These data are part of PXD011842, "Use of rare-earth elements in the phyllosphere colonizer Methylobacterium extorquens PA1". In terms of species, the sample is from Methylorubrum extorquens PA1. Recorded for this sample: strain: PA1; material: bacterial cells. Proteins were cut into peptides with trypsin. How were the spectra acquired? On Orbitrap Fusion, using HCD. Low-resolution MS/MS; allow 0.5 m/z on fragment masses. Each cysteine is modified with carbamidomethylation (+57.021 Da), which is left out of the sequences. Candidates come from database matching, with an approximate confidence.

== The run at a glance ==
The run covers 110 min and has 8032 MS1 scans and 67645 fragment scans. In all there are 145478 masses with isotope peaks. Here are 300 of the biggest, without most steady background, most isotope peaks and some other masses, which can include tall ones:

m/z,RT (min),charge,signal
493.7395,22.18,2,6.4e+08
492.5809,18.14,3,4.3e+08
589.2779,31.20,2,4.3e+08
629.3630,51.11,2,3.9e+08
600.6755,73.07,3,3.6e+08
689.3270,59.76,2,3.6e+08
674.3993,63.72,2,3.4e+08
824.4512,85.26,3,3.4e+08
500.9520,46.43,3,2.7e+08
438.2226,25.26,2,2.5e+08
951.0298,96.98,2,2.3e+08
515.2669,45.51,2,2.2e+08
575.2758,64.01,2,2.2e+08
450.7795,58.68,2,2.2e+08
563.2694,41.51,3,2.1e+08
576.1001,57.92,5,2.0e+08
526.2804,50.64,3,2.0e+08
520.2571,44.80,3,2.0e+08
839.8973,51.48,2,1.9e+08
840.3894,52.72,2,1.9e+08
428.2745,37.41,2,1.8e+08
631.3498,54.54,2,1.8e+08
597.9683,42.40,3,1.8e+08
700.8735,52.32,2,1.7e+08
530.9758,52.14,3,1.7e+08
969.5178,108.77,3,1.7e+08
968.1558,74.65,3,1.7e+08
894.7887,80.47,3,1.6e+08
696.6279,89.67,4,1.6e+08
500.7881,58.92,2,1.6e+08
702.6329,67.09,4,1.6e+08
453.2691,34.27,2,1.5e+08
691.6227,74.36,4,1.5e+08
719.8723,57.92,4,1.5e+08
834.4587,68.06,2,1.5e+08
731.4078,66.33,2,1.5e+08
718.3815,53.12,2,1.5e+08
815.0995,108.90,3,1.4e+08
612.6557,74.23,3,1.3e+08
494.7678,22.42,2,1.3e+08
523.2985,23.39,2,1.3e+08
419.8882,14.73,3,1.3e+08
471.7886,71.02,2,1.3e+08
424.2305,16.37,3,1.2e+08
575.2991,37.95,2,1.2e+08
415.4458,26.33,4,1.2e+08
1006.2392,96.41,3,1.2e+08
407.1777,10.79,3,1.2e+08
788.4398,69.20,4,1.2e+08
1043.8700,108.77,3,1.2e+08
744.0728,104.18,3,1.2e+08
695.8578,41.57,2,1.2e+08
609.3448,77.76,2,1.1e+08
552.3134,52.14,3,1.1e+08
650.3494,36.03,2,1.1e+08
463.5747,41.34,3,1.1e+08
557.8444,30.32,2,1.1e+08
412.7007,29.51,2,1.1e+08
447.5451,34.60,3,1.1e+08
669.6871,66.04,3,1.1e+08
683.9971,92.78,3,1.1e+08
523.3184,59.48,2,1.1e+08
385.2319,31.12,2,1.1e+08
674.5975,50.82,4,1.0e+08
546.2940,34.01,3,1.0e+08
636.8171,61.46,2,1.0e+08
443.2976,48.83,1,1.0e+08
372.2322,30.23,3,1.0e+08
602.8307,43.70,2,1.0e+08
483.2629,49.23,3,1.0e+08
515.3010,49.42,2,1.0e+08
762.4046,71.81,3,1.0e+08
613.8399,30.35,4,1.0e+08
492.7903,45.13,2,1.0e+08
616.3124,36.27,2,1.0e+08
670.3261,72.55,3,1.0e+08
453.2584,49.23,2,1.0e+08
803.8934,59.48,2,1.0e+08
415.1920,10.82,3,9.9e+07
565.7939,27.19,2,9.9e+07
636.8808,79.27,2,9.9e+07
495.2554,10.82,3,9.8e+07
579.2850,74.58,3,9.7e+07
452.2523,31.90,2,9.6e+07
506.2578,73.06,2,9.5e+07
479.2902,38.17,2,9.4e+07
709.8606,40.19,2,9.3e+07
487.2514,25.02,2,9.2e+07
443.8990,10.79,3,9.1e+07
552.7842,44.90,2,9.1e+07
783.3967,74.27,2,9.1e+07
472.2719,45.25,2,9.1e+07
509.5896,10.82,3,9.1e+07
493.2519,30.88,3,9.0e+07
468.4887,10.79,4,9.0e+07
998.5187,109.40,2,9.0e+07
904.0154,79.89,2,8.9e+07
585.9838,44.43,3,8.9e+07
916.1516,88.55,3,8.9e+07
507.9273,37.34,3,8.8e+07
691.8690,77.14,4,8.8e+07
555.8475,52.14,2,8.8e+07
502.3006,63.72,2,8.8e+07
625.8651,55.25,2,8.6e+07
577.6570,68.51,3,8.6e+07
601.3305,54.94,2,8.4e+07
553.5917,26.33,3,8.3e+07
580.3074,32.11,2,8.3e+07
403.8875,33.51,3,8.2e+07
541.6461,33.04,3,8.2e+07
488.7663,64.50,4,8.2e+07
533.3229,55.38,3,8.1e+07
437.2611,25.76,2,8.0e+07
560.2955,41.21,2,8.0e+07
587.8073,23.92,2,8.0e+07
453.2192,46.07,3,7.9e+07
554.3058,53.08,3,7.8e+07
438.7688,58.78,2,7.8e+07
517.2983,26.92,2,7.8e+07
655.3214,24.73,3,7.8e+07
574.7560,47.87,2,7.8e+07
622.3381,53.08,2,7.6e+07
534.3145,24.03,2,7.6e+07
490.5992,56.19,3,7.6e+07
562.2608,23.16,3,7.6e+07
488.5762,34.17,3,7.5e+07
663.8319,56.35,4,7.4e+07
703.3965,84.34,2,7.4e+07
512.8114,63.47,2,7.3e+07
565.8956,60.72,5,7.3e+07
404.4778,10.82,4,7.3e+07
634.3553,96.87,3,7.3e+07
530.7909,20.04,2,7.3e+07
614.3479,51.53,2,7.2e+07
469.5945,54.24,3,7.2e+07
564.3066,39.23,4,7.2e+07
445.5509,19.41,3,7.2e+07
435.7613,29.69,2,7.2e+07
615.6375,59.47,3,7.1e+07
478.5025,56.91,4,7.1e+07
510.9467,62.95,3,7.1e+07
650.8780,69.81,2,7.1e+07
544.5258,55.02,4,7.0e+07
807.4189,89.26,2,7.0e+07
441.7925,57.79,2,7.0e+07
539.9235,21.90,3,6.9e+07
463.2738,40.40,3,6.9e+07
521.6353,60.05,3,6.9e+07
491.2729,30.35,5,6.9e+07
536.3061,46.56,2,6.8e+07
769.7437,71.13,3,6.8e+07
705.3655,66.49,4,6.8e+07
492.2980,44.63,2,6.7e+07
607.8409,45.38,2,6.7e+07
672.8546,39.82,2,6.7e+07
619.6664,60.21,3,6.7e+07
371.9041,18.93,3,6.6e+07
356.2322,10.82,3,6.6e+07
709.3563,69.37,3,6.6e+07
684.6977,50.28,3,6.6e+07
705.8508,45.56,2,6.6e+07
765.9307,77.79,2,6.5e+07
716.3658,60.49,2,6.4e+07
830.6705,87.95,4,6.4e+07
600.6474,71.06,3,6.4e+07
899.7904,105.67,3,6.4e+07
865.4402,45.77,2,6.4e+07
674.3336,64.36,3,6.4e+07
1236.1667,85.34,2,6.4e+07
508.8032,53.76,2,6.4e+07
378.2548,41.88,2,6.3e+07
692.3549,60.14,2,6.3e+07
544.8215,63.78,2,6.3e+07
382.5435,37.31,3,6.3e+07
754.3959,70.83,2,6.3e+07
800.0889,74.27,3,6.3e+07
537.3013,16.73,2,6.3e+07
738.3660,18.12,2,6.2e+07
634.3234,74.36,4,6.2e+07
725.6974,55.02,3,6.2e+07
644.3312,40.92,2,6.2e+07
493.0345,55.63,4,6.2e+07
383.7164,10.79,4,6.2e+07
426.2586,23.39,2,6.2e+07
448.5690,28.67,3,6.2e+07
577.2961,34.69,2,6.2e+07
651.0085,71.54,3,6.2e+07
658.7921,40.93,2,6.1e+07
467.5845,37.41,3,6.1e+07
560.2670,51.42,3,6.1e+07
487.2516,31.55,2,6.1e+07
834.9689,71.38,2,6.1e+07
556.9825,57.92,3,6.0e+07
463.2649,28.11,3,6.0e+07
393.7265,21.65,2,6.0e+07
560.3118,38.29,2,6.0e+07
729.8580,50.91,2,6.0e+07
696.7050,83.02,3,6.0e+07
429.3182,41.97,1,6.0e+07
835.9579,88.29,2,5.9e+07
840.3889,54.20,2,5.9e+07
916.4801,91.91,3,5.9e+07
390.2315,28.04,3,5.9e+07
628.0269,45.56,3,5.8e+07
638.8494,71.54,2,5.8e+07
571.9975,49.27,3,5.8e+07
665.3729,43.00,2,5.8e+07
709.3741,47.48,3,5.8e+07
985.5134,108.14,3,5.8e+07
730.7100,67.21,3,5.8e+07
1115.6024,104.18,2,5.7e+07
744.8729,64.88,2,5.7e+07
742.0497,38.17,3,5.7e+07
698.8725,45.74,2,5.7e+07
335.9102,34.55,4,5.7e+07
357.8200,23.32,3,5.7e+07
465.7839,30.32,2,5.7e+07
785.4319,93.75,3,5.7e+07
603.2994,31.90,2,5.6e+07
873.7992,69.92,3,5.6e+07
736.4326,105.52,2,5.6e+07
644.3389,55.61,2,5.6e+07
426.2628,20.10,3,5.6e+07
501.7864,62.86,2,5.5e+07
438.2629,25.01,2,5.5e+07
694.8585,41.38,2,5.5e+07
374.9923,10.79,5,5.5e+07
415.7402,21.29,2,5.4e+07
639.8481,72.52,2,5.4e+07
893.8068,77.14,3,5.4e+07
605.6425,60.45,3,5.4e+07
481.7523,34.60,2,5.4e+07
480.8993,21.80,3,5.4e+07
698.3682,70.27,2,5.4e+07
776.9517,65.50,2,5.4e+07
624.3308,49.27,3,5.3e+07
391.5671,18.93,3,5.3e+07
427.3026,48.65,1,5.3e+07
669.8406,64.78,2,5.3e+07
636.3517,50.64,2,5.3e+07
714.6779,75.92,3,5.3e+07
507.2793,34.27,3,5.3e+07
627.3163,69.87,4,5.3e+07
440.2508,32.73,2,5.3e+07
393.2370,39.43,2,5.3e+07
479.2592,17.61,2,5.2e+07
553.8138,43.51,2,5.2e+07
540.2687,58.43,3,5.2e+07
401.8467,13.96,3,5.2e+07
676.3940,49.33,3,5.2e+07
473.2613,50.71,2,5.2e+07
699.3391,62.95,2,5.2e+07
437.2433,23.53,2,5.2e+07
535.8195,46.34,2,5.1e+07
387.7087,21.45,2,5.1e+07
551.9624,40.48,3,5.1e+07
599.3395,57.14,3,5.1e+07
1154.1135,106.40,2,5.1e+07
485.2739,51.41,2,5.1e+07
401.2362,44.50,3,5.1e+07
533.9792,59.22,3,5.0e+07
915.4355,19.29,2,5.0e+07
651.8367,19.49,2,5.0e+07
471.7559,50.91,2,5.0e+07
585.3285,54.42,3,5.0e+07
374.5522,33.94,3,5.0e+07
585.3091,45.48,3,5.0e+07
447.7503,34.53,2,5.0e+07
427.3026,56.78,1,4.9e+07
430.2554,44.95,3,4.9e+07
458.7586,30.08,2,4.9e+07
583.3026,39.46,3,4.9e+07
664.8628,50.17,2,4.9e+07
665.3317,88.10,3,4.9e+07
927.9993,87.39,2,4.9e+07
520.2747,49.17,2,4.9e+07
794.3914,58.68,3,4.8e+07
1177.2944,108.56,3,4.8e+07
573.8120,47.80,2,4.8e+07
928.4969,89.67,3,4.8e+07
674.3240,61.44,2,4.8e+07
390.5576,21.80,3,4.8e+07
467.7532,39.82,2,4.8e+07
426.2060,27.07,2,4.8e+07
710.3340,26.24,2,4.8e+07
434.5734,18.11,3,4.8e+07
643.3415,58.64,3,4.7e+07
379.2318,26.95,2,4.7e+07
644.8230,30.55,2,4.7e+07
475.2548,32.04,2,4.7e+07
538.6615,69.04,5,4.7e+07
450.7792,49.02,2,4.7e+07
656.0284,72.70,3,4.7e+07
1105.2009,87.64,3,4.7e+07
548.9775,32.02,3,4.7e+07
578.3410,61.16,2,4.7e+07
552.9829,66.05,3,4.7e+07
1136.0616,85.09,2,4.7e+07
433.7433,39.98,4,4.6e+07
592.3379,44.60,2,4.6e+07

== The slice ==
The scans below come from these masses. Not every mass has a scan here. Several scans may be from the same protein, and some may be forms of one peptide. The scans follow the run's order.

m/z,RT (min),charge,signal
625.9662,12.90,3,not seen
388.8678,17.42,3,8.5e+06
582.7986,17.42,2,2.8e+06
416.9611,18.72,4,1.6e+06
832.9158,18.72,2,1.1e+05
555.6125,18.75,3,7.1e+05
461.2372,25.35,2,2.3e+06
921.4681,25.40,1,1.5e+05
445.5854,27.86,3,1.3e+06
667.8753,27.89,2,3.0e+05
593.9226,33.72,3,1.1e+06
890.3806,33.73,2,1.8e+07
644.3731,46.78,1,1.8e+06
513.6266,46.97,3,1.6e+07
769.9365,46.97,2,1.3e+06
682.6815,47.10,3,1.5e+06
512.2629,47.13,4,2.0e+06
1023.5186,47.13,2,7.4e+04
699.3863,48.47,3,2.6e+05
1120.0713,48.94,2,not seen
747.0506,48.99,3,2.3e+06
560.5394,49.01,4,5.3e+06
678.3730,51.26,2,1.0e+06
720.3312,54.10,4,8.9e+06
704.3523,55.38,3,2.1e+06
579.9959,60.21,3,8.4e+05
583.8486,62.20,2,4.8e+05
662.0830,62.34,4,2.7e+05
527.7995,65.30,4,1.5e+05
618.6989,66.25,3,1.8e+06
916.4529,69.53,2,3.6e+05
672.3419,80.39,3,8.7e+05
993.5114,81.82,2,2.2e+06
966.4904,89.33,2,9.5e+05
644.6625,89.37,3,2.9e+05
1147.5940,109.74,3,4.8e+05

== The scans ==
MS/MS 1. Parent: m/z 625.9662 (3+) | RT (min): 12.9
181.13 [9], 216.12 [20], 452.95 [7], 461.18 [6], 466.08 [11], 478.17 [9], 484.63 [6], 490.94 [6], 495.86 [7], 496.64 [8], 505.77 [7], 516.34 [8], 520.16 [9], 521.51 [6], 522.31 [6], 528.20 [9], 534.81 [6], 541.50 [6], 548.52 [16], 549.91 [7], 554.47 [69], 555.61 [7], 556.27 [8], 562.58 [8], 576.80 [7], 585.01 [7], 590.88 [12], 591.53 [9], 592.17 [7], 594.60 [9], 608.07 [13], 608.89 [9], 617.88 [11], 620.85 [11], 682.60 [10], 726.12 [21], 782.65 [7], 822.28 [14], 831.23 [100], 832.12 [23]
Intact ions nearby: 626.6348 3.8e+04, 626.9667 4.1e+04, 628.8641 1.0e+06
Peptide matches: {"SQPLSHDAHTAHQFGSR": "probable"}
Protein: Methyltransferase type 11 (Mchl_5219, B7KVP6, Methylorubrum extorquens)
Ion assignments: 466.08 is y4+, 556.27 is y10++, 682.60 is y12++, 726.12 is y13++, 782.65 is y14++, 831.23 is y15++, 554.47 is y15+++, 216.12 is b2+, 520.16 is b14+++

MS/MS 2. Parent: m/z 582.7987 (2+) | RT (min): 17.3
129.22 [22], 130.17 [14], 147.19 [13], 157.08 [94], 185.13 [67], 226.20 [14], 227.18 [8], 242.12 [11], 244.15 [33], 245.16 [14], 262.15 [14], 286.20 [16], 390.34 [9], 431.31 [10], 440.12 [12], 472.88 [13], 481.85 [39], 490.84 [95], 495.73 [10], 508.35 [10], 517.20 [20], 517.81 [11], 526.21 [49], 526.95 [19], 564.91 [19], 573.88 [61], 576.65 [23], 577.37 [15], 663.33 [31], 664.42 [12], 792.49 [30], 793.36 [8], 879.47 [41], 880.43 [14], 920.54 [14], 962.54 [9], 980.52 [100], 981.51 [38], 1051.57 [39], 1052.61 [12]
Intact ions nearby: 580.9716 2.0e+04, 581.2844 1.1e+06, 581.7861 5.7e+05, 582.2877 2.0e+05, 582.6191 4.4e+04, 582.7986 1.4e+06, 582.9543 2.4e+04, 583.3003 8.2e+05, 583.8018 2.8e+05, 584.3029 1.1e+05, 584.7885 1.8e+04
Peptide matches: {"IATSESWKDK": "confident"}
Protein: Single-stranded DNA-binding protein (Mchl_2518, B7L0Y9, Methylorubrum extorquens)
Ion assignments: 147.19 is y1+, 262.15 is y2+, 390.34 is y3+, 663.33 is y5+, 792.49 is y6+, 879.47 is y7+, 980.52 is y8+, 490.84 is y8++, 1051.57 is y9+, 526.21 is y9++, 185.13 is b2+, 286.20 is b3+, 129.22 is y1-H2O+, 244.15 is y2-H2O+, 431.31 is y7-H2O++, 962.54 is y8-H2O+, 157.08 is a2+, 573.88 is parent-H2O++, 664.42 is y5+ 13C, 793.36 is y6+ 13C, 880.43 is y7+ 13C, 981.51 is y8+ 13C, 1052.61 is y9+ 13C

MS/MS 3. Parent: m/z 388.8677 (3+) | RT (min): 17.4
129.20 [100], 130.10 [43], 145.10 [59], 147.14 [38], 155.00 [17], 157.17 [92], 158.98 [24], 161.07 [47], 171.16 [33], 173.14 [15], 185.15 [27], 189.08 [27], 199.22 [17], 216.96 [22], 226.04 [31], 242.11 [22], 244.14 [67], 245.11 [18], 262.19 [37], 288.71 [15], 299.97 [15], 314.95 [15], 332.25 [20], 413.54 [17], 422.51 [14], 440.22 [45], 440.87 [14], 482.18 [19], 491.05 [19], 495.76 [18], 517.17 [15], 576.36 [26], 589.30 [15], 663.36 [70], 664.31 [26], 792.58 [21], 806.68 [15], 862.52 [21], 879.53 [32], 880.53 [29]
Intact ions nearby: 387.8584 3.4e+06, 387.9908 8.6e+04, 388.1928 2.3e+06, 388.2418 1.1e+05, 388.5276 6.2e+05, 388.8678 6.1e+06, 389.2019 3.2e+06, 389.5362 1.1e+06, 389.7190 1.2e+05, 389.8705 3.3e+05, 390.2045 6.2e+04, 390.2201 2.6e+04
Same neutral mass as scan 2, at another charge and at about the same time. Recurring here: scan 2's b2+, y1+, y2+, y5+, y6+, y7+ and y8++.
Peptide matches: {"IATSESWKDK": "confident"}
Protein: Single-stranded DNA-binding protein (Mchl_2518, B7L0Y9, Methylorubrum extorquens)
Ion assignments: 147.14 is y1+, 262.19 is y2+, 576.36 is y4+, 288.71 is y4++, 663.36 is y5+, 332.25 is y5++, 792.58 is y6+, 879.53 is y7+, 440.22 is y7++, 491.05 is y8++, 185.15 is b2+, 589.30 is b6+, 129.20 is y1-H2O+, 244.14 is y2-H2O+, 157.17 is a2+, 664.31 is y5+ 13C

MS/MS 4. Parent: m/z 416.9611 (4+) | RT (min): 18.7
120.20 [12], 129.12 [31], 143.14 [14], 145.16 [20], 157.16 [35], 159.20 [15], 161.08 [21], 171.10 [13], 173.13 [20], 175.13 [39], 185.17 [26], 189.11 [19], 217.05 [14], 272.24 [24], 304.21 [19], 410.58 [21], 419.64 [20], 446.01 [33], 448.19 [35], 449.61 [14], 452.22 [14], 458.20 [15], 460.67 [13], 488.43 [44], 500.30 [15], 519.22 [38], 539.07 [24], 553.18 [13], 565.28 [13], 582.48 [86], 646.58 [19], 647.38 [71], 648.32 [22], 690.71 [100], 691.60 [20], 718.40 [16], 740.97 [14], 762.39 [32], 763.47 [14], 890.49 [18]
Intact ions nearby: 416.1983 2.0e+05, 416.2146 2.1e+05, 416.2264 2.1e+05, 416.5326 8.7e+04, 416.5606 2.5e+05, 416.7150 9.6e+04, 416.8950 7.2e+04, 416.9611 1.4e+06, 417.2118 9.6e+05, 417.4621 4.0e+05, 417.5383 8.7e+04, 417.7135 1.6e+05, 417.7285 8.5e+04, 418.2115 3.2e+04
Compared with scan 2, the neutral mass is about 500.23 Da heavier. The peaks in common include that scan's b2+. Moved by the same mass, divided by the ion's charge: scan 2's y1+ to 647.38 (y6+ here), y2+ to 762.39 (y7+ here), y3+ to 890.49 (y8+ here), y8++ to 740.97 (y13++ here).
Peptide matches: {"IATSESWKDKASGER": "confident"}
Protein: Single-stranded DNA-binding protein (Mchl_2518, B7L0Y9, Methylorubrum extorquens)
Ion assignments: 175.13 is y1+, 304.21 is y2+, 448.19 is y4+, 519.22 is y5+, 647.38 is y6+, 762.39 is y7+, 890.49 is y8+, 446.01 is y8++, 539.07 is y9++, 582.48 is y10++, 690.71 is y12++, 460.67 is y12+++, 740.97 is y13++, 185.17 is b2+, 452.22 is b8++, 157.16 is a2+ or y1-H2O+, 565.28 is b10-NH3++ or b10-H2O++, 159.20 is W immonium, 648.32 is y6+ 13C, 763.47 is y7+ 13C

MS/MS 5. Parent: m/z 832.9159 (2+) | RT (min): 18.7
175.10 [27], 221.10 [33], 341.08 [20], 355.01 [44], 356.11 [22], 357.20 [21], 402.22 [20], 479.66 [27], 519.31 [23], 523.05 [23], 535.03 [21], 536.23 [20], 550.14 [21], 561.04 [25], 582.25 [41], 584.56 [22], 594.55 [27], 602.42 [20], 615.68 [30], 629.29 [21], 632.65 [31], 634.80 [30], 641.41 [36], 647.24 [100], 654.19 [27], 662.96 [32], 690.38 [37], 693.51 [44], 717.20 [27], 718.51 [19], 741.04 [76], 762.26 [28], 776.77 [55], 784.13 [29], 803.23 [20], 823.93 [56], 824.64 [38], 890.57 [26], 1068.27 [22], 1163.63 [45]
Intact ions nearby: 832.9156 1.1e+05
Same neutral mass as scan 4, at another charge and at about the same time. The peaks in common include that scan's y1+, y5+, y6+, y7+, y8+, y10++, y12++ and y13++.
Peptide matches: {"IATSESWKDKASGER": "confident"}
Protein: Single-stranded DNA-binding protein (Mchl_2518, B7L0Y9, Methylorubrum extorquens)
Ion assignments: 175.10 is y1+, 519.31 is y5+, 647.24 is y6+, 762.26 is y7+, 890.57 is y8+, 1163.63 is y10+, 582.25 is y10++, 690.38 is y12++, 741.04 is y13++, 776.77 is y14++, 629.29 is y6-H2O+, 823.93 is parent-H2O++

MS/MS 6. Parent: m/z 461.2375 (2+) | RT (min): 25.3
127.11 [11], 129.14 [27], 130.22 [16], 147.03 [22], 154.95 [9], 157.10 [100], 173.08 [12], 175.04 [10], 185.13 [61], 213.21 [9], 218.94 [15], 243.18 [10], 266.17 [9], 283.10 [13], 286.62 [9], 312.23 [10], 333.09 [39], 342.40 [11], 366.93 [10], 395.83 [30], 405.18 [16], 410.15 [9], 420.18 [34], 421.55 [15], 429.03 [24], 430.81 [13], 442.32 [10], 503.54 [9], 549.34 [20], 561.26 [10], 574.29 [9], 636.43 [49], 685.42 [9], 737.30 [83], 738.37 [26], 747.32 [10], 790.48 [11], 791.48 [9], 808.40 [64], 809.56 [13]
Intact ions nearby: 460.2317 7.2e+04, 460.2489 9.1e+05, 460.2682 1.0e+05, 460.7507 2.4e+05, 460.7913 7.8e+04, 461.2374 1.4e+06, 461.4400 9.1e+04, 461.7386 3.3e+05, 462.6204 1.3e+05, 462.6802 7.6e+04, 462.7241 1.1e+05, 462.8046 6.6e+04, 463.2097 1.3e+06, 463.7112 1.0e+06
Relative to scan 3, the neutral mass is about 243.12 Da lighter. The peaks in common include scan 3's b2+ and y1+. Moved by the same mass: scan 3's y4+ to 333.09 (y2+ here), y5+ to 420.18 (y3+ here), y6+ to 549.34 (y4+ here), y7+ to 636.43 (y5+ here).
Peptide matches: {"IATSESWK": "confident"}
Protein: Single-stranded DNA-binding protein (Mchl_2518, B7L0Y9, Methylorubrum extorquens)
Ion assignments: 147.03 is y1+, 333.09 is y2+, 420.18 is y3+, 549.34 is y4+, 636.43 is y5+, 737.30 is y6+, 808.40 is y7+, 185.13 is b2+, 129.14 is y1-H2O+, 157.10 is a2+, 561.26 is a6+, 747.32 is a7+, 738.37 is y6+ 13C, 809.56 is y7+ 13C

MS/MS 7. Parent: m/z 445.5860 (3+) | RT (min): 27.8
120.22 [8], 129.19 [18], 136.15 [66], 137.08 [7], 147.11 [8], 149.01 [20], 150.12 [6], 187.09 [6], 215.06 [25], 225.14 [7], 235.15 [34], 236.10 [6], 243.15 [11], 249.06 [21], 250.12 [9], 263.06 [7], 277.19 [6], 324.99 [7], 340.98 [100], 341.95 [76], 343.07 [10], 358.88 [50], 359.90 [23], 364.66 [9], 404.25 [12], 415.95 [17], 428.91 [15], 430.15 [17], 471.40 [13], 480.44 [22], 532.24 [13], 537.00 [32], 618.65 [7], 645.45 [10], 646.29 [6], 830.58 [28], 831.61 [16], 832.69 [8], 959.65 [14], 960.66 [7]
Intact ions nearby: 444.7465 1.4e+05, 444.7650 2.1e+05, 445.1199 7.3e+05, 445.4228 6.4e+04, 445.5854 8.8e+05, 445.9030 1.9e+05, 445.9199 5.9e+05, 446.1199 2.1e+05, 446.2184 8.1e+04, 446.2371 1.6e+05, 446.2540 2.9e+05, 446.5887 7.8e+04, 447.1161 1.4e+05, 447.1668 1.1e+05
Peptide matches: {"VYIEGQLQTRK": "confident"}
Protein: Single-stranded DNA-binding protein (Mchl_2518, B7L0Y9, Methylorubrum extorquens)
Ion assignments: 147.11 is y1+, 404.25 is y3+, 532.24 is y4+, 645.45 is y5+, 830.58 is y7+, 415.95 is y7++, 959.65 is y8+, 480.44 is y8++, 537.00 is y9++, 618.65 is y10++, 263.06 is b2+, 129.19 is y1-H2O+, 471.40 is y8-H2O++, 235.15 is a2+, 136.15 is Y immonium, 831.61 is y7+ 13C, 960.66 is y8+ 13C

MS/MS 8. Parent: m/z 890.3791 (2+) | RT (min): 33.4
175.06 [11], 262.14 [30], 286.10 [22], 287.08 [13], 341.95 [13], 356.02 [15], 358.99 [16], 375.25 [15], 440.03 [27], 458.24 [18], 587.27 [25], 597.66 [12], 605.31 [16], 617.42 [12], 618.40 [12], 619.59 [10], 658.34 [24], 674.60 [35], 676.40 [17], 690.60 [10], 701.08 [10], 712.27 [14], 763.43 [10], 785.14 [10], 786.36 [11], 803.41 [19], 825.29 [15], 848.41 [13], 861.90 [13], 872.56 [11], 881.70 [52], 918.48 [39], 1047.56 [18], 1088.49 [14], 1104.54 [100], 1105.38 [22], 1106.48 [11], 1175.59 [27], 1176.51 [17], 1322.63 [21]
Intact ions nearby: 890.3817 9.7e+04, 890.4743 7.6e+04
Peptide matches: {"GGGGGGDFAGEDEGGGQISR": "confident"}
Protein: Single-stranded DNA-binding protein (Mchl_2518, B7L0Y9, Methylorubrum extorquens)
Ion assignments: 175.06 is y1+, 262.14 is y2+, 375.25 is y3+, 617.42 is y6+, 674.60 is y7+, 803.41 is y8+, 918.48 is y9+, 1047.56 is y10+, 1104.54 is y11+, 1175.59 is y12+, 1322.63 is y13+, 861.90 is y19++, 286.10 is b5+, 458.24 is b7+, 605.31 is b8+, 676.40 is b9+, 1106.48 is b13+, 786.36 is y8-NH3+, 587.27 is b8-H2O+, 658.34 is b9-H2O+, 1088.49 is b13-H2O+, 881.70 is parent-H2O++, 1105.38 is y11+ 13C, 1176.51 is y12+ 13C

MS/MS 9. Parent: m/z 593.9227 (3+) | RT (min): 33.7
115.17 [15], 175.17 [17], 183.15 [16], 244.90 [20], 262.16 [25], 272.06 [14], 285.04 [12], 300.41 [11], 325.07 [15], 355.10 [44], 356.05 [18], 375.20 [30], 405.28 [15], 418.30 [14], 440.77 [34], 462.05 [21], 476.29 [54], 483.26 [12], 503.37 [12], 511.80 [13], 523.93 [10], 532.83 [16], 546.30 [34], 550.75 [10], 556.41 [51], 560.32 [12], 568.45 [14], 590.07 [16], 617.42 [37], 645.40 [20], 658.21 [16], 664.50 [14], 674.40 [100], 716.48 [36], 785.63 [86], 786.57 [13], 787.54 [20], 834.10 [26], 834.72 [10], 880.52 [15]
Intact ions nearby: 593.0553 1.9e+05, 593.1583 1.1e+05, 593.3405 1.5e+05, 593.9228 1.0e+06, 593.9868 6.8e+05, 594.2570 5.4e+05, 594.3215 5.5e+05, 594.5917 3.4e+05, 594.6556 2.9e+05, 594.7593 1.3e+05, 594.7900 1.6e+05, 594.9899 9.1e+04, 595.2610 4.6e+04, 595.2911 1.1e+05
The same neutral mass as scan 8, in a different charge state and at about the same time. Shared peaks include scan 8's y1+, y2+, y3+, y6+ and y7+.
Peptide matches: {"GGGGGGDFAGEDEGGGQISR": "probable"}
Protein: Single-stranded DNA-binding protein (Mchl_2518, B7L0Y9, Methylorubrum extorquens)
Ion assignments: 175.17 is y1+, 262.16 is y2+, 375.20 is y3+, 503.37 is y4+, 560.32 is y5+, 617.42 is y6+, 674.40 is y7+, 115.17 is b2+, 325.07 is b6-H2O+, 658.21 is b9-H2O+

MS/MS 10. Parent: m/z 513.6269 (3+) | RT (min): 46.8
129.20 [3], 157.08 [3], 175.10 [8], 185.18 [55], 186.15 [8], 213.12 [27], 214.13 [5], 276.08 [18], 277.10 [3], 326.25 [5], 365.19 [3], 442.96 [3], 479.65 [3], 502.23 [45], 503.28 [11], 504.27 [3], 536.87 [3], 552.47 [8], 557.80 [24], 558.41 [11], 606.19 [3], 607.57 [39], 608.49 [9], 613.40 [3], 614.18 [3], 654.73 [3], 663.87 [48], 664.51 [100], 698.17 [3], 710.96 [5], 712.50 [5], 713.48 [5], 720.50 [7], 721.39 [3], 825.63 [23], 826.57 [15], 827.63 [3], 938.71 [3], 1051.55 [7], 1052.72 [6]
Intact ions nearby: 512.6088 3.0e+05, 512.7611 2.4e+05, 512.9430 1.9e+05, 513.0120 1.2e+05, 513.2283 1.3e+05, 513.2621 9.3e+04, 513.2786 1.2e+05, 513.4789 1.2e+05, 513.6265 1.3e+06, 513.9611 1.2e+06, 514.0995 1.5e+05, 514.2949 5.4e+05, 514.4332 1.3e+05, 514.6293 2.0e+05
Peptide matches: {"VILVGNLGRDPETR": "confident"}
Protein: Single-stranded DNA-binding protein (Mchl_2518, B7L0Y9, Methylorubrum extorquens)
Ion assignments: 175.10 is y1+, 276.08 is y2+, 502.23 is y4+, 557.80 is y10++, 607.57 is y11++, 663.87 is y12++, 720.50 is y13++, 213.12 is b2+, 326.25 is b3+, 157.08 is y1-H2O+, 185.18 is a2+, 503.28 is y4+ 13C

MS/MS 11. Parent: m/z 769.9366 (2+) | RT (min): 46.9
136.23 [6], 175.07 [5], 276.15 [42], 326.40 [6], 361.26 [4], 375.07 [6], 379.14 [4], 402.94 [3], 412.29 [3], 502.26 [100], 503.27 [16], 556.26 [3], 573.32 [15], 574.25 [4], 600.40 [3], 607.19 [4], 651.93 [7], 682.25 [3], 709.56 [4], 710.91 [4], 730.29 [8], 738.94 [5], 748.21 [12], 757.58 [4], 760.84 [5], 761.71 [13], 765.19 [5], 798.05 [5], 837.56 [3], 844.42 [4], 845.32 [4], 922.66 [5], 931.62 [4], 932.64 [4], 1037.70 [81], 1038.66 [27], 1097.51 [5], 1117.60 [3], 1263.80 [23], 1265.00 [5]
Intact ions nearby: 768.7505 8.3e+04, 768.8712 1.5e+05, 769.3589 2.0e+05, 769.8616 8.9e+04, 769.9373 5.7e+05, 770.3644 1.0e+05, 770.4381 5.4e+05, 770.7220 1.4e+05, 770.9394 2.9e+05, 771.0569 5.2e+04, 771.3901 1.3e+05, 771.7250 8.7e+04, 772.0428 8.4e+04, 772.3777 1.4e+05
The same neutral mass as scan 10, at another charge and at about the same time. The peaks in common include scan 10's b3+, y1+, y2+ and y4+.
Peptide matches: {"VILVGNLGRDPETR": "probable"}
Protein: Single-stranded DNA-binding protein (Mchl_2518, B7L0Y9, Methylorubrum extorquens)
Ion assignments: 175.07 is y1+, 276.15 is y2+, 502.26 is y4+, 326.40 is b3+, 709.56 is b7+, 922.66 is b9+, 1037.70 is b10+, 1263.80 is b12+, 600.40 is y5-NH3+, 1097.51 is y10-NH3+, 1117.60 is b11-NH3+, 503.27 is y4+ 13C, 1038.66 is b10+ 13C

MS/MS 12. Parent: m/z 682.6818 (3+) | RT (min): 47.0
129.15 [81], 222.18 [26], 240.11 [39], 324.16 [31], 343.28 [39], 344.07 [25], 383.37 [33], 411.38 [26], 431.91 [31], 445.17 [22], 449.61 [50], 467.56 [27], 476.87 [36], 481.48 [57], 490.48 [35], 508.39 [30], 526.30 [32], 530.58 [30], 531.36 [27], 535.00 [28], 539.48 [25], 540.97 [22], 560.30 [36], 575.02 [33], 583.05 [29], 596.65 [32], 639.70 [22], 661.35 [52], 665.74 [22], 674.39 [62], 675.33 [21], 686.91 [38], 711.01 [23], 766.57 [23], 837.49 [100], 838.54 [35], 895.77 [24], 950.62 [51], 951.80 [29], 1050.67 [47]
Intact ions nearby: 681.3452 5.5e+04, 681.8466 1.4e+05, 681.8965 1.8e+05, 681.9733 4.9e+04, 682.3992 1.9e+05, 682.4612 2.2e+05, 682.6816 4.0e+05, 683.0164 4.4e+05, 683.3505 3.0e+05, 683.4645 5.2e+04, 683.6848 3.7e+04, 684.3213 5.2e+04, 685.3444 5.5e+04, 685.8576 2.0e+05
Peptide matches: {"EKTEWHSVVIYNDNLAK": "confident"}
Protein: Single-stranded DNA-binding protein (Mchl_2518, B7L0Y9, Methylorubrum extorquens)
Ion assignments: 560.30 is y5+, 837.49 is y7+, 575.02 is y10++, 639.70 is y16+++, 535.00 is b13+++, 129.15 is y1-H2O+, 674.39 is y6+ or b5+, 686.91 is y12++ or b11++, 950.62 is y8+ or b16++, 838.54 is y7+ 13C

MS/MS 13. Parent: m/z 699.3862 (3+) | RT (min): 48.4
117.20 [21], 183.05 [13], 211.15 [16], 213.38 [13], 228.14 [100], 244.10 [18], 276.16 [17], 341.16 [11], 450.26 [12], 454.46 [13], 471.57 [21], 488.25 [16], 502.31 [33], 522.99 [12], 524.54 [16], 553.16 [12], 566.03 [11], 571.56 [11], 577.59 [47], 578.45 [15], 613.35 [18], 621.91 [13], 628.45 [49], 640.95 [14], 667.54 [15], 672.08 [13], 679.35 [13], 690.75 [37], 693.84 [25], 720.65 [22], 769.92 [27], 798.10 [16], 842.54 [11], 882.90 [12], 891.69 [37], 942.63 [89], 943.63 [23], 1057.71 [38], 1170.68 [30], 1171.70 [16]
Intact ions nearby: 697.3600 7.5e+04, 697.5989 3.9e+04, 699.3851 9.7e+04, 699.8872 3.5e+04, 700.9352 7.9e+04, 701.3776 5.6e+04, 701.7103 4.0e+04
Peptide matches: {"AGSVN(+0.98)KVILVGNLGRDPETR": "unlikely", "AGSVNKVILVGN(+0.98)LGRDPETR": "unlikely"}
Localization is not certain.
Protein: Single-stranded DNA-binding protein (Mchl_2518, B7L0Y9, Methylorubrum extorquens), if the peptide is right
Ion assignments (top candidate): 276.16 is y2+, 502.31 is y4+, 1057.71 is y9+, 720.65 is y13++, 769.92 is y14++, 891.69 is y16++, 577.59 is b12++, 798.10 is b16++, 693.84 is parent-H2O+++

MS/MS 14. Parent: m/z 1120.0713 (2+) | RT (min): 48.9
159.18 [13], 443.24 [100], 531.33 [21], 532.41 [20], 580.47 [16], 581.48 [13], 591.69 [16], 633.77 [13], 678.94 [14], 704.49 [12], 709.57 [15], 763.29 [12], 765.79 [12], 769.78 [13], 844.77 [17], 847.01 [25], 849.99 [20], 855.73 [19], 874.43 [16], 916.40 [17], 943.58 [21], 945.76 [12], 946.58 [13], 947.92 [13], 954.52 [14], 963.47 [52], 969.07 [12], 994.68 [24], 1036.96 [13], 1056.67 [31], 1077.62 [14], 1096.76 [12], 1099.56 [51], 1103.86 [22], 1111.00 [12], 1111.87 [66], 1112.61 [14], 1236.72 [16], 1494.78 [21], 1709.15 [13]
Peptide matches: {"KWTDQSGAEKYTTEVVLQR": "probable"}
Protein: Single-stranded DNA-binding protein (Mchl_2518, B7L0Y9, Methylorubrum extorquens)
Ion assignments: 844.77 is y7+, 945.76 is y8+, 1236.72 is y10+, 1709.15 is y15+, 963.47 is y17++, 531.33 is b4+, 874.43 is b8+, 969.07 is b17++, 1111.00 is parent-H2O++, 159.18 is W immonium

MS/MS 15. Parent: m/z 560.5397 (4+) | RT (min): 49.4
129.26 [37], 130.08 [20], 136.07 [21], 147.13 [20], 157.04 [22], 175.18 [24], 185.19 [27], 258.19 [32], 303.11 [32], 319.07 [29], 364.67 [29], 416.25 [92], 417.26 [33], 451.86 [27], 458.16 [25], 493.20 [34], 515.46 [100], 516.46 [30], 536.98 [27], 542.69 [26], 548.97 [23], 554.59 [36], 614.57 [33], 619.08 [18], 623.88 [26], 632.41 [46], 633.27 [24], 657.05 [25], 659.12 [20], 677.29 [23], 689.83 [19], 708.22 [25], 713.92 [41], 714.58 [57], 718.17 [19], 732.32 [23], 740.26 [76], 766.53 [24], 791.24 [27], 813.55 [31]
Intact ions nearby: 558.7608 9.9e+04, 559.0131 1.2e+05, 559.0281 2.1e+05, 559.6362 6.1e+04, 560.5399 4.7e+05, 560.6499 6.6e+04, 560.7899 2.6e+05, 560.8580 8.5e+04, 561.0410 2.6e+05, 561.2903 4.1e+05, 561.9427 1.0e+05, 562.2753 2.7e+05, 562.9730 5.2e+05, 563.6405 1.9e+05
Peptide matches: {"KWTDQSGAEKYTTEVVLQR": "probable"}
Protein: Single-stranded DNA-binding protein (Mchl_2518, B7L0Y9, Methylorubrum extorquens)
Ion assignments: 175.18 is y1+, 303.11 is y2+, 515.46 is y4+, 258.19 is y4++, 614.57 is y5+, 554.59 is y9++, 619.08 is y10++, 791.24 is y14++, 813.55 is b14++, 157.04 is y1-H2O+, 416.25 is y3+ or b3+, 136.07 is Y immonium, 516.46 is y4+ 13C

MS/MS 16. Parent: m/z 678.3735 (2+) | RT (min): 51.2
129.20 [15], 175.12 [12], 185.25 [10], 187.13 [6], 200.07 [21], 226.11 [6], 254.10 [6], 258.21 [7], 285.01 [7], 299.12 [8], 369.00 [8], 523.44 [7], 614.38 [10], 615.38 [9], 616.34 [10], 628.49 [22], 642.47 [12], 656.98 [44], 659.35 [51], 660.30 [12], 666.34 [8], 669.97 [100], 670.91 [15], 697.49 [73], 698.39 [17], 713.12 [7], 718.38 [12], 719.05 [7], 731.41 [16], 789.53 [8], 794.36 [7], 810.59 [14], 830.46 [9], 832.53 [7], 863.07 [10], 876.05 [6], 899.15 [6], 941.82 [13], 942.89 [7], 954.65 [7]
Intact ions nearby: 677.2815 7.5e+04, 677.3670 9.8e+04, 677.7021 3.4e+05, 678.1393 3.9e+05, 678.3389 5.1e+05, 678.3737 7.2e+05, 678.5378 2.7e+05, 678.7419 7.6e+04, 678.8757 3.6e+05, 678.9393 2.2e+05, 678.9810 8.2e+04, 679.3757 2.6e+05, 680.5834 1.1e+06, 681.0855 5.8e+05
Peptide matches: {"(+43.01)-RLSSGDPVVNLR": "unlikely"}
Protein: Single-stranded DNA-binding protein (Mchl_2518, B7L0Y9, Methylorubrum extorquens), if the peptide is right
Ion assignments: 175.12 is y1+, 697.49 is y6+, 200.07 is b1+, 659.35 is b6+, 954.65 is b9+, 794.36 is y7-H2O+, 660.30 is b6+ 13C, 698.39 is y6+ 13C

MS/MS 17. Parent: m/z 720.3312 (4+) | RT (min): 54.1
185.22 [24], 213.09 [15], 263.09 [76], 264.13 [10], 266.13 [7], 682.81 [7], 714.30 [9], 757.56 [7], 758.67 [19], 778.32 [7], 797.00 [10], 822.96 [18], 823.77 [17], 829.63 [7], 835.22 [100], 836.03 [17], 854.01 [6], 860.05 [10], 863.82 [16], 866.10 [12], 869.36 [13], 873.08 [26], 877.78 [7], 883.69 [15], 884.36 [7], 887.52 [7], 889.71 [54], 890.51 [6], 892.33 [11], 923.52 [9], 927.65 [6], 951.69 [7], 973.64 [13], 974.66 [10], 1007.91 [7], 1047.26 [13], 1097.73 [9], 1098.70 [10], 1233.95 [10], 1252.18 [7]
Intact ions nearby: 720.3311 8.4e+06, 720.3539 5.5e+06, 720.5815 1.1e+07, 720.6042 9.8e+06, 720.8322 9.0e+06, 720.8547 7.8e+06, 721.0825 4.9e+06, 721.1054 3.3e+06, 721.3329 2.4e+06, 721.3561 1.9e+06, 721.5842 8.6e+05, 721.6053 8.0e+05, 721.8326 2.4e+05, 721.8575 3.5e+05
Peptide matches: {"SGGGGGGGDRRPSSGGGAKPNYDLDDDIPF": "probable"}
Protein: Single-stranded DNA-binding protein (Mchl_2518, B7L0Y9, Methylorubrum extorquens)
Ion assignments: 263.09 is y2+, 1098.70 is b13+, 778.32 is b19++, 884.36 is b21++, 797.00 is b26+++, 1252.18 is b27++, 835.22 is b27+++, 873.08 is b28+++, 714.30 is b18++ or b24-H2O+++, 758.67 is b25+++ or b10+

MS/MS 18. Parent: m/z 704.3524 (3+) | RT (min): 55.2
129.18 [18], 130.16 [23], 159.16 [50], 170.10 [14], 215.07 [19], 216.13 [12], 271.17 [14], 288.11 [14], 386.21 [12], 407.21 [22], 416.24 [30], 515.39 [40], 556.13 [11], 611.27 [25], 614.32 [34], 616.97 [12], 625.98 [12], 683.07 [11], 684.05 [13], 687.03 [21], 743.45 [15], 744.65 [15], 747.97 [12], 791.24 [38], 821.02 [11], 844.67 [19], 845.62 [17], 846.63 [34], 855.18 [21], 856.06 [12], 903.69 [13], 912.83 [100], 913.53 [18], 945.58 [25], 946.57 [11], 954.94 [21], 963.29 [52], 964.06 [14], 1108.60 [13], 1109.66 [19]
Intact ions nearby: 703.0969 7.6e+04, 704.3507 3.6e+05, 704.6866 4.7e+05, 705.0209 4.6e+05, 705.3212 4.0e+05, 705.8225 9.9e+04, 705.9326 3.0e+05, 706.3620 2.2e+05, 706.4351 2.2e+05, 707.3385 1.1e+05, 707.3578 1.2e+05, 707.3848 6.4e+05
Relative to scan 14, the neutral mass is about 128.09 Da lighter. Shared peaks include that scan's y8+ and y17++. Shifted by that mass: that scan's y10+ to 1108.60 (y9+ here).
Peptide matches: {"WTDQSGAEKYTTEVVLQR": "confident"}
Protein: Single-stranded DNA-binding protein (Mchl_2518, B7L0Y9, Methylorubrum extorquens)
Ion assignments: 416.24 is y3+, 515.39 is y4+, 614.32 is y5+, 743.45 is y6+, 945.58 is y8+, 1108.60 is y9+, 791.24 is y14++, 855.18 is y15++, 912.83 is y16++, 963.29 is y17++, 288.11 is b2+, 903.69 is y16-H2O++, 159.16 is W immonium, 946.57 is y8+ 13C

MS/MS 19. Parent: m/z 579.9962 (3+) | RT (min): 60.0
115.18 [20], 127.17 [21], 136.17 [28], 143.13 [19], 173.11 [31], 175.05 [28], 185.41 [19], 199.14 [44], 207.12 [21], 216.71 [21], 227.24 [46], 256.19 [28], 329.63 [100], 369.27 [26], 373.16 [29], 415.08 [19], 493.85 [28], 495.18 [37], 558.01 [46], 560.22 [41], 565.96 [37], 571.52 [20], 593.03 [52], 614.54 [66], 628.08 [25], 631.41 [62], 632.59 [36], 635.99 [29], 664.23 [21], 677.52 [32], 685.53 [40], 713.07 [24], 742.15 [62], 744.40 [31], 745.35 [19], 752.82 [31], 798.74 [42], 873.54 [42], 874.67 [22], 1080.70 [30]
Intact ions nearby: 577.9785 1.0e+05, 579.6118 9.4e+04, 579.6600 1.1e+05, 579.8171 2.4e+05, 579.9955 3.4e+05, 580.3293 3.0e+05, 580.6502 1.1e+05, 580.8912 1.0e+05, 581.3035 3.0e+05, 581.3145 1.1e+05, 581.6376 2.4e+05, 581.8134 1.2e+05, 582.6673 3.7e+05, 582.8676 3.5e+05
Peptide matches: {"(+43.01)-VILVGNLGRDPETRR": "probable"}
Protein: Single-stranded DNA-binding protein (Mchl_2518, B7L0Y9, Methylorubrum extorquens)
Ion assignments: 175.05 is y1+, 216.71 is y3++, 493.85 is y8++, 635.99 is y11++, 685.53 is y12++, 742.15 is y13++, 495.18 is y13+++, 798.74 is y14++, 143.13 is b1+, 256.19 is b2+, 369.27 is b3+, 185.41 is b3++, 1080.70 is b10+, 115.18 is a1+, 329.63 is y8+++ or y5++

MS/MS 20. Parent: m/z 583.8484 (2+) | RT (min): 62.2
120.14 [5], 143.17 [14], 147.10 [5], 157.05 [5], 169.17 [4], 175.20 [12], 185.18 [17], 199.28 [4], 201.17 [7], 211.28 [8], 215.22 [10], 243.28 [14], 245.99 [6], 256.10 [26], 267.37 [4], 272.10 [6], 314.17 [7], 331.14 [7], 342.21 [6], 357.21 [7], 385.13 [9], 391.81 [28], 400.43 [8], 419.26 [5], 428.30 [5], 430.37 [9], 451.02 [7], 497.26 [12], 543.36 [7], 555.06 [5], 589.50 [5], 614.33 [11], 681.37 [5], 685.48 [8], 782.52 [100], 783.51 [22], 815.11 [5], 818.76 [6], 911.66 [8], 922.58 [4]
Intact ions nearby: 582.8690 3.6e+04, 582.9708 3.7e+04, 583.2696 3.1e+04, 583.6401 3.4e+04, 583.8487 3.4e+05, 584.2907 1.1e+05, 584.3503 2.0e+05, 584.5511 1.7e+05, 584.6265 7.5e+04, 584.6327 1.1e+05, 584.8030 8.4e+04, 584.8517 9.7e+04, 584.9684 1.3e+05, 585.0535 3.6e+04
Peptide matches: {"AALEPAALALAR": "confident"}
Protein: ABC transporter related (Mchl_1559, B7KSS2, Methylorubrum extorquens)
Ion assignments: 175.20 is y1+, 245.99 is y2+, 430.37 is y4+, 543.36 is y5+, 614.33 is y6+, 685.48 is y7+, 782.52 is y8+, 391.81 is y8++, 911.66 is y9+, 143.17 is b2+, 256.10 is b3+, 385.13 is b4+, 157.05 is y1-H2O+, 342.21 is y3-NH3+, 357.21 is a4+, 783.51 is y8+ 13C

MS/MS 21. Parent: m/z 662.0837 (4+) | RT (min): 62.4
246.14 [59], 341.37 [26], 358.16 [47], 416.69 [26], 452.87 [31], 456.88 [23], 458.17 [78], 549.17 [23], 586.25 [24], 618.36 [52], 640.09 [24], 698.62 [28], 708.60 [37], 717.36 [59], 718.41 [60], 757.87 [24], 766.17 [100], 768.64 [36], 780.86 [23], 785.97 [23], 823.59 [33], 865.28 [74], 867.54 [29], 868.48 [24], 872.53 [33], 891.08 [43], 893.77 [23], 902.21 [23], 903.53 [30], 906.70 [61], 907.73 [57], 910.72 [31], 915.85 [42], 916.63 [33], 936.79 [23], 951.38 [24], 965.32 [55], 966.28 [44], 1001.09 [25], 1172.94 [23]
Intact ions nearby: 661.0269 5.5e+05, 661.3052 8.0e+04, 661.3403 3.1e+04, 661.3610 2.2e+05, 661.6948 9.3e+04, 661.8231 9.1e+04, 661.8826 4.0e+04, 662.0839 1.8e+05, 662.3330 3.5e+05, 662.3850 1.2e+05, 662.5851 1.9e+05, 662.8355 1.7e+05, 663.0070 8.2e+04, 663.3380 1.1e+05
Peptide matches: {"RFAEAAEGAVLDGRDIGTVVCPDAR": "probable"}
Protein: Cytidylate kinase (cmk, A0A2N9ASR6, Methylorubrum extorquens)
Ion assignments: 246.14 is y2+, 458.17 is y4+, 618.36 is y5+, 717.36 is y6+, 708.60 is y13++, 766.17 is y14++, 416.69 is b8++, 903.53 is b9+, 865.28 is b17++, 915.85 is b18++, 965.32 is b19++

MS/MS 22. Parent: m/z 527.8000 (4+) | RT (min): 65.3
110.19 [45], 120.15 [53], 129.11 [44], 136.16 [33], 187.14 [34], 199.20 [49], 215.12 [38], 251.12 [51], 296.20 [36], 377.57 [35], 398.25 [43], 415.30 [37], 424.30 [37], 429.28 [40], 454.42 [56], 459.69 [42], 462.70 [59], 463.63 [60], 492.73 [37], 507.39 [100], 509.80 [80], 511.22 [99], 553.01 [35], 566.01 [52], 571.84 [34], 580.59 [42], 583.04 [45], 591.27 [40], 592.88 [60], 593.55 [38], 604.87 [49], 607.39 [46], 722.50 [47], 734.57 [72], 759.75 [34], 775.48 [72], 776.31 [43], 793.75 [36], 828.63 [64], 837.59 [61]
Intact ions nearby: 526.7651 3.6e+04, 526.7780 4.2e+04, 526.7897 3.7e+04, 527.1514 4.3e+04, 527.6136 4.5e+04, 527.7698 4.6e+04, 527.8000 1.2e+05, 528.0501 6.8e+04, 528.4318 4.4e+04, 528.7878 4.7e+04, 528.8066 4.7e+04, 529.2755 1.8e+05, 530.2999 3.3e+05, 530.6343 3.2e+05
Peptide matches: {"RLALHYGLPHLDTGLIYR": "possible", "RLALHYGLPHLDTGLLYR": "possible"}
The sequence fits with Ile and with Leu.
Protein: Cytidylate kinase (cmk, A0A2N9ASR6, Methylorubrum extorquens)
Ion assignments (top candidate): 722.50 is y6+, 837.59 is y7+, 592.88 is y10++, 759.75 is y13++, 454.42 is b4+, 129.11 is a1+, 591.27 is b5+ or b16+++, 110.19 is H immonium, 136.16 is Y immonium

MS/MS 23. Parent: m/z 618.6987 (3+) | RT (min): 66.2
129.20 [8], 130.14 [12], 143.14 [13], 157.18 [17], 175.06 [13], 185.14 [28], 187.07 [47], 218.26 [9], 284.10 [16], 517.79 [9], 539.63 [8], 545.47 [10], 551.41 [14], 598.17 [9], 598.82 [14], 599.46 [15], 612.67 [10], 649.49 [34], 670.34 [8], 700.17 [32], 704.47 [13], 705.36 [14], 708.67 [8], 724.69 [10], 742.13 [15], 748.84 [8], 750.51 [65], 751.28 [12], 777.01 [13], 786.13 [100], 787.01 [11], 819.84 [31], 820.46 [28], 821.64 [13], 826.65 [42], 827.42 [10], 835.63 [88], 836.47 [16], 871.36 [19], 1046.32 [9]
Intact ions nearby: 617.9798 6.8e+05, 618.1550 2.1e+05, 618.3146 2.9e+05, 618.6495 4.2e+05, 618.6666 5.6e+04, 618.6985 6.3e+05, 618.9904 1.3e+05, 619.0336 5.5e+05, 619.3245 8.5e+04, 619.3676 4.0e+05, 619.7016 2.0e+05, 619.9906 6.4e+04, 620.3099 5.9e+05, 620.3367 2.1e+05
Peptide matches: {"LAVATTTSRPNIDLLLR": "confident"}
Protein: HAD-IA family hydrolase (KEC54_04960, A0AAX3WHA3, Methylorubrum extorquens)
Ion assignments: 175.06 is y1+, 598.82 is y10++, 649.49 is y11++, 700.17 is y12++, 750.51 is y13++, 786.13 is y14++, 835.63 is y15++, 871.36 is y16++, 185.14 is b2+, 284.10 is b3+, 777.01 is y14-H2O++, 826.65 is y15-H2O++, 157.18 is a2+ or y1-H2O+, 612.67 is parent-H2O+++

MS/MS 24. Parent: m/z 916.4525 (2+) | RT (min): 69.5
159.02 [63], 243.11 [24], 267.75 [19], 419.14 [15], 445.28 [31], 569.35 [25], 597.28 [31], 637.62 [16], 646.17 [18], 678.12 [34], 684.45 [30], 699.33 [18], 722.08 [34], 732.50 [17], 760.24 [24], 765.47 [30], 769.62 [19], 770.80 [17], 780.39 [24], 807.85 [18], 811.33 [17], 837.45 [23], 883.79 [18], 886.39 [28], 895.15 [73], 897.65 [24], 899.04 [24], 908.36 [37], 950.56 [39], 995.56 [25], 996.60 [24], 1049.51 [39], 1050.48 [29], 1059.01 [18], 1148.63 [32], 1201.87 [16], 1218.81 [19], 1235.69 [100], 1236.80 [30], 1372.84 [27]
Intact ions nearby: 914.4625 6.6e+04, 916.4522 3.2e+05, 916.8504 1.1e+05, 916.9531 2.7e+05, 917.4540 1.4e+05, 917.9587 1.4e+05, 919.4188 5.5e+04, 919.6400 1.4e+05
Peptide matches: {"(+43.01)-TEWHSVVIYNDNLAK": "likely"}
Protein: Single-stranded DNA-binding protein (Mchl_2518, B7L0Y9, Methylorubrum extorquens), if the peptide is right
Ion assignments: 445.28 is y4+, 837.45 is y7+, 419.14 is y7++, 950.56 is y8+, 1049.51 is y9+, 1148.63 is y10+, 1235.69 is y11+, 1372.84 is y12+, 597.28 is b4+, 684.45 is b5+, 995.56 is b8+, 807.85 is b13++, 765.47 is b6-H2O+, 569.35 is a4+, 908.36 is parent-NH3++, 159.02 is W immonium, 1050.48 is y9+ 13C, 1236.80 is y11+ 13C

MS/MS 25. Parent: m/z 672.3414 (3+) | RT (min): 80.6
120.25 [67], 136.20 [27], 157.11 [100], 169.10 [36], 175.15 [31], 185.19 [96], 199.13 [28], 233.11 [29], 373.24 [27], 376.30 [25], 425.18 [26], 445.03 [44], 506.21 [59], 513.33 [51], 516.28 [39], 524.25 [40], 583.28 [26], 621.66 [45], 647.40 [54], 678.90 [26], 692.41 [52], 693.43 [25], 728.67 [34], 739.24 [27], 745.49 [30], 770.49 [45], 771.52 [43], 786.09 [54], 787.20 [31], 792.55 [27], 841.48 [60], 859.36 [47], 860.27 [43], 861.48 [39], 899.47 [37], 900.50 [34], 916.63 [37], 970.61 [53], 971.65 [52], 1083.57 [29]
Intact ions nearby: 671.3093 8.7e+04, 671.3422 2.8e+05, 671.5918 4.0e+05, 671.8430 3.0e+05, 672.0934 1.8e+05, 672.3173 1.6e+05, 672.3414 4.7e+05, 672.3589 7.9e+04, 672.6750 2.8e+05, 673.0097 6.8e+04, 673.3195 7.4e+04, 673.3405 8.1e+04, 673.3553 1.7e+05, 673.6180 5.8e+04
Peptide matches: {"ALIFDVDGTLAETEDLHR": "confident"}
Protein: HAD-IA family hydrolase (KEC54_04960, A0AAX3WHA3, Methylorubrum extorquens)
Ion assignments: 175.15 is y1+, 425.18 is y3+, 770.49 is y6+, 899.47 is y7+, 970.61 is y8+, 1083.57 is y9+, 621.66 is y11++, 678.90 is y12++, 728.67 is y13++, 786.09 is y14++, 859.36 is y15++, 185.19 is b2+, 157.11 is a2+ or y1-H2O+, 120.25 is F immonium

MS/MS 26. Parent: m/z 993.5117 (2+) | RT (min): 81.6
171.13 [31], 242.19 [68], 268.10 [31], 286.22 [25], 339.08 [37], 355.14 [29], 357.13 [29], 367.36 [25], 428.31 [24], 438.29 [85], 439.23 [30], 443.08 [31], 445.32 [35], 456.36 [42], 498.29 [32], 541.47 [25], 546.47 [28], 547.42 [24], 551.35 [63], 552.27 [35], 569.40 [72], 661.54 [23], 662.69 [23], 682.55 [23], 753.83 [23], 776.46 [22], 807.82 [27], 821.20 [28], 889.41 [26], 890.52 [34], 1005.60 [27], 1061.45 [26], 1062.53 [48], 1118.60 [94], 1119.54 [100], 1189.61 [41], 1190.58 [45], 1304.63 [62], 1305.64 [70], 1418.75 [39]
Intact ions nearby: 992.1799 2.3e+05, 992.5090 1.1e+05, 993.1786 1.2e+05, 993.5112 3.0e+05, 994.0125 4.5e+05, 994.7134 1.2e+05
Peptide matches: {"AVALTLLDAGGDLDDTGAAAR": "confident"}
Protein: Cytidylate kinase (cmk, A0A2N9ASR6, Methylorubrum extorquens)
Ion assignments: 445.32 is y5+, 546.47 is y6+, 661.54 is y7+, 776.46 is y8+, 889.41 is y9+, 1061.45 is y11+, 1118.60 is y12+, 1189.61 is y13+, 1304.63 is y14+, 171.13 is b2+, 242.19 is b3+, 355.14 is b4+, 456.36 is b5+, 569.40 is b6+, 682.55 is b7+, 438.29 is b5-H2O+, 541.47 is a6+, 428.31 is a5+ or y5-NH3+, 439.23 is b5-H2O+ 13C

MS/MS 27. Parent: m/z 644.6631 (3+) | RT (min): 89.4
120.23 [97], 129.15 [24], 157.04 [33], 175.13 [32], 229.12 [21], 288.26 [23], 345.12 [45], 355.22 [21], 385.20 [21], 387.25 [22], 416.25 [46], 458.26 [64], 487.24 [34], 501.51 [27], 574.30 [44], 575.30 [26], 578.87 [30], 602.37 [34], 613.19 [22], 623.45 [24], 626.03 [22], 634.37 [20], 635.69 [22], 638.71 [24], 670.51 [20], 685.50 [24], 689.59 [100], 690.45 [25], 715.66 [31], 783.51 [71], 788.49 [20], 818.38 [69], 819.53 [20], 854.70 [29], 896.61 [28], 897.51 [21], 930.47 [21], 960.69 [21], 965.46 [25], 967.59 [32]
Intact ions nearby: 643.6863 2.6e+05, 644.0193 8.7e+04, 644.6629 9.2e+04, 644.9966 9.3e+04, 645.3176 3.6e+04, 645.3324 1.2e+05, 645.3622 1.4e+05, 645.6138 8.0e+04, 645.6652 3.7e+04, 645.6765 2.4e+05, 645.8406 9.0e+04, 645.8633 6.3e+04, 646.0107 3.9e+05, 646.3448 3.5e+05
Peptide matches: {"LGIDPSEAIAFEDSAAGIR": "confident"}
Protein: HAD-IA family hydrolase (KEC54_04960, A0AAX3WHA3, Methylorubrum extorquens)
Ion assignments: 175.13 is y1+, 288.26 is y2+, 345.12 is y3+, 416.25 is y4+, 487.24 is y5+, 574.30 is y6+, 818.38 is y8+, 965.46 is y9+, 783.51 is b8+, 896.61 is b9+, 967.59 is b10+, 157.04 is y1-H2O+, 638.71 is parent-H2O+++, 120.23 is F immonium, 819.53 is y8+ 13C

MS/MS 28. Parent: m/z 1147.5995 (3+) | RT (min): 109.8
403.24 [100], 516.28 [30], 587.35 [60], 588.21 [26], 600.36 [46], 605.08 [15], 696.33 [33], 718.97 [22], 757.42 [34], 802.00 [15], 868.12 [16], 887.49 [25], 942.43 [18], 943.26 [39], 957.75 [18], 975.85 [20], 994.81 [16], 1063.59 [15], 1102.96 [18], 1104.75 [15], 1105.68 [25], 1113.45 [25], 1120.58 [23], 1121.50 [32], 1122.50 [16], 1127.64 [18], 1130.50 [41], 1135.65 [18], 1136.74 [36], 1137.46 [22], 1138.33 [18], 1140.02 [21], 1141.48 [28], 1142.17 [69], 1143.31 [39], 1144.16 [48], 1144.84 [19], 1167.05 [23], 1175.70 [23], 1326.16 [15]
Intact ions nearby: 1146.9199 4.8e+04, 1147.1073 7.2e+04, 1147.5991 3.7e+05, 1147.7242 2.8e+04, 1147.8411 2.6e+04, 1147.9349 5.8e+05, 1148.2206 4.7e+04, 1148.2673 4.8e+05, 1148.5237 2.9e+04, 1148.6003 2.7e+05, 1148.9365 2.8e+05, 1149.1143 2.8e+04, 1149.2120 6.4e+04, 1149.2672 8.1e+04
Peptide matches: {"AAAPLKAAEDAVVLDTTELDAEAAFAEAVAIVER": "possible"}
Protein: Cytidylate kinase (cmk, A0A2N9ASR6, Methylorubrum extorquens), if the peptide is right
Ion assignments: 403.24 is y3+, 516.28 is y4+, 587.35 is y5+, 757.42 is y7+, 1104.75 is y10+, 1175.70 is y11+, 1167.05 is y22++, 588.21 is y5+ 13C

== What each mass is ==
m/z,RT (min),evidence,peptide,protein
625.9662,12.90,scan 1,SQPLSHDAHTAHQFGSR,Methyltransferase type 11 (B7KVP6)
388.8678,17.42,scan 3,IATSESWKDK,Single-stranded DNA-binding protein (B7L0Y9)
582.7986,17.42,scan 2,IATSESWKDK,Single-stranded DNA-binding protein (B7L0Y9)
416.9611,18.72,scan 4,IATSESWKDKASGER,Single-stranded DNA-binding protein (B7L0Y9)
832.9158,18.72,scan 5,IATSESWKDKASGER,Single-stranded DNA-binding protein (B7L0Y9)
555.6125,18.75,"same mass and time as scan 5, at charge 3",IATSESWKDKASGER,Single-stranded DNA-binding protein (B7L0Y9)
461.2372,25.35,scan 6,IATSESWK,Single-stranded DNA-binding protein (B7L0Y9)
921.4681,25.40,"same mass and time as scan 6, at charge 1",IATSESWK,Single-stranded DNA-binding protein (B7L0Y9)
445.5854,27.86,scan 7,VYIEGQLQTRK,Single-stranded DNA-binding protein (B7L0Y9)
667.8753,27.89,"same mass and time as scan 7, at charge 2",VYIEGQLQTRK,Single-stranded DNA-binding protein (B7L0Y9)
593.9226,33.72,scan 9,GGGGGGDFAGEDEGGGQISR,Single-stranded DNA-binding protein (B7L0Y9)
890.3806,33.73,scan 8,GGGGGGDFAGEDEGGGQISR,Single-stranded DNA-binding protein (B7L0Y9)
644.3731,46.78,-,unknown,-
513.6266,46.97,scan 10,VILVGNLGRDPETR,Single-stranded DNA-binding protein (B7L0Y9)
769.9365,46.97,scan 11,VILVGNLGRDPETR,Single-stranded DNA-binding protein (B7L0Y9)
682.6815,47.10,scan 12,EKTEWHSVVIYNDNLAK,Single-stranded DNA-binding protein (B7L0Y9)
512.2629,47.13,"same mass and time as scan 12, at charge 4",EKTEWHSVVIYNDNLAK,Single-stranded DNA-binding protein (B7L0Y9)
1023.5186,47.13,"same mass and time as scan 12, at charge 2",EKTEWHSVVIYNDNLAK,Single-stranded DNA-binding protein (B7L0Y9)
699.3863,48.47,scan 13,AGSVN(+0.98)KVILVGNLGRDPETR (only a guess),"Single-stranded DNA-binding protein (B7L0Y9), if the peptide is right"
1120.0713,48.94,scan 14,KWTDQSGAEKYTTEVVLQR,Single-stranded DNA-binding protein (B7L0Y9)
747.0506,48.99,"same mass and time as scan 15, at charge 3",KWTDQSGAEKYTTEVVLQR,Single-stranded DNA-binding protein (B7L0Y9)
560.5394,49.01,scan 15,KWTDQSGAEKYTTEVVLQR,Single-stranded DNA-binding protein (B7L0Y9)
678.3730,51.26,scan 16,(+43.01)-RLSSGDPVVNLR (only a guess),"Single-stranded DNA-binding protein (B7L0Y9), if the peptide is right"
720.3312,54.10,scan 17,SGGGGGGGDRRPSSGGGAKPNYDLDDDIPF,Single-stranded DNA-binding protein (B7L0Y9)
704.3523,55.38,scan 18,WTDQSGAEKYTTEVVLQR,Single-stranded DNA-binding protein (B7L0Y9)
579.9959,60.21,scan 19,(+43.01)-VILVGNLGRDPETRR,Single-stranded DNA-binding protein (B7L0Y9)
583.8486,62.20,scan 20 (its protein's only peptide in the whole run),AALEPAALALAR,ABC transporter related (B7KSS2) (rests on one peptide)
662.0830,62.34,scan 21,RFAEAAEGAVLDGRDIGTVVCPDAR,cmk
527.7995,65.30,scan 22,RLALHYGLPHLDTGLIYR (I or L uncertain),cmk
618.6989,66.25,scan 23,LAVATTTSRPNIDLLLR,HAD-IA family hydrolase (A0AAX3WHA3)
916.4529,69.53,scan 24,(+43.01)-TEWHSVVIYNDNLAK (uncertain),"Single-stranded DNA-binding protein (B7L0Y9), if the peptide is right"
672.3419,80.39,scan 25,ALIFDVDGTLAETEDLHR,HAD-IA family hydrolase (A0AAX3WHA3)
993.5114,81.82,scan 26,AVALTLLDAGGDLDDTGAAAR,cmk
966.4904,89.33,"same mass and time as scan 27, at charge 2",LGIDPSEAIAFEDSAAGIR,HAD-IA family hydrolase (A0AAX3WHA3)
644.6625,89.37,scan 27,LGIDPSEAIAFEDSAAGIR,HAD-IA family hydrolase (A0AAX3WHA3)
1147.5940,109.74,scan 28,AAAPLKAAEDAVVLDTTELDAEAAFAEAVAIVER (uncertain),"cmk, if the peptide is right"

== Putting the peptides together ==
- Scans 2, 3, 4, 5, 6, 7, 8, 9, 10, 11, 12, 14, 15, 17, 18 and 19: 11 peptides of Single-stranded DNA-binding protein (Mchl_2518, B7L0Y9, Methylorubrum extorquens). These scans cover residues 8-22, 34-48, 50-66, 78-106, 118-137 and 160-189 of its 189 residues. Scans 13, 16 and 24 may belong here too.
- Scans 21, 22 and 26: 3 peptides of Cytidylate kinase (cmk, A0A2N9ASR6, Methylorubrum extorquens). These scans cover residues 33-71 and 114-138 of its 222 residues. Scan 28 may belong here too.
- Scans 23, 25 and 27: 3 peptides of HAD-IA family hydrolase (KEC54_04960, A0AAX3WHA3, Methylorubrum extorquens). These scans cover residues 4-21, 114-130 and 166-184 of its 253 residues.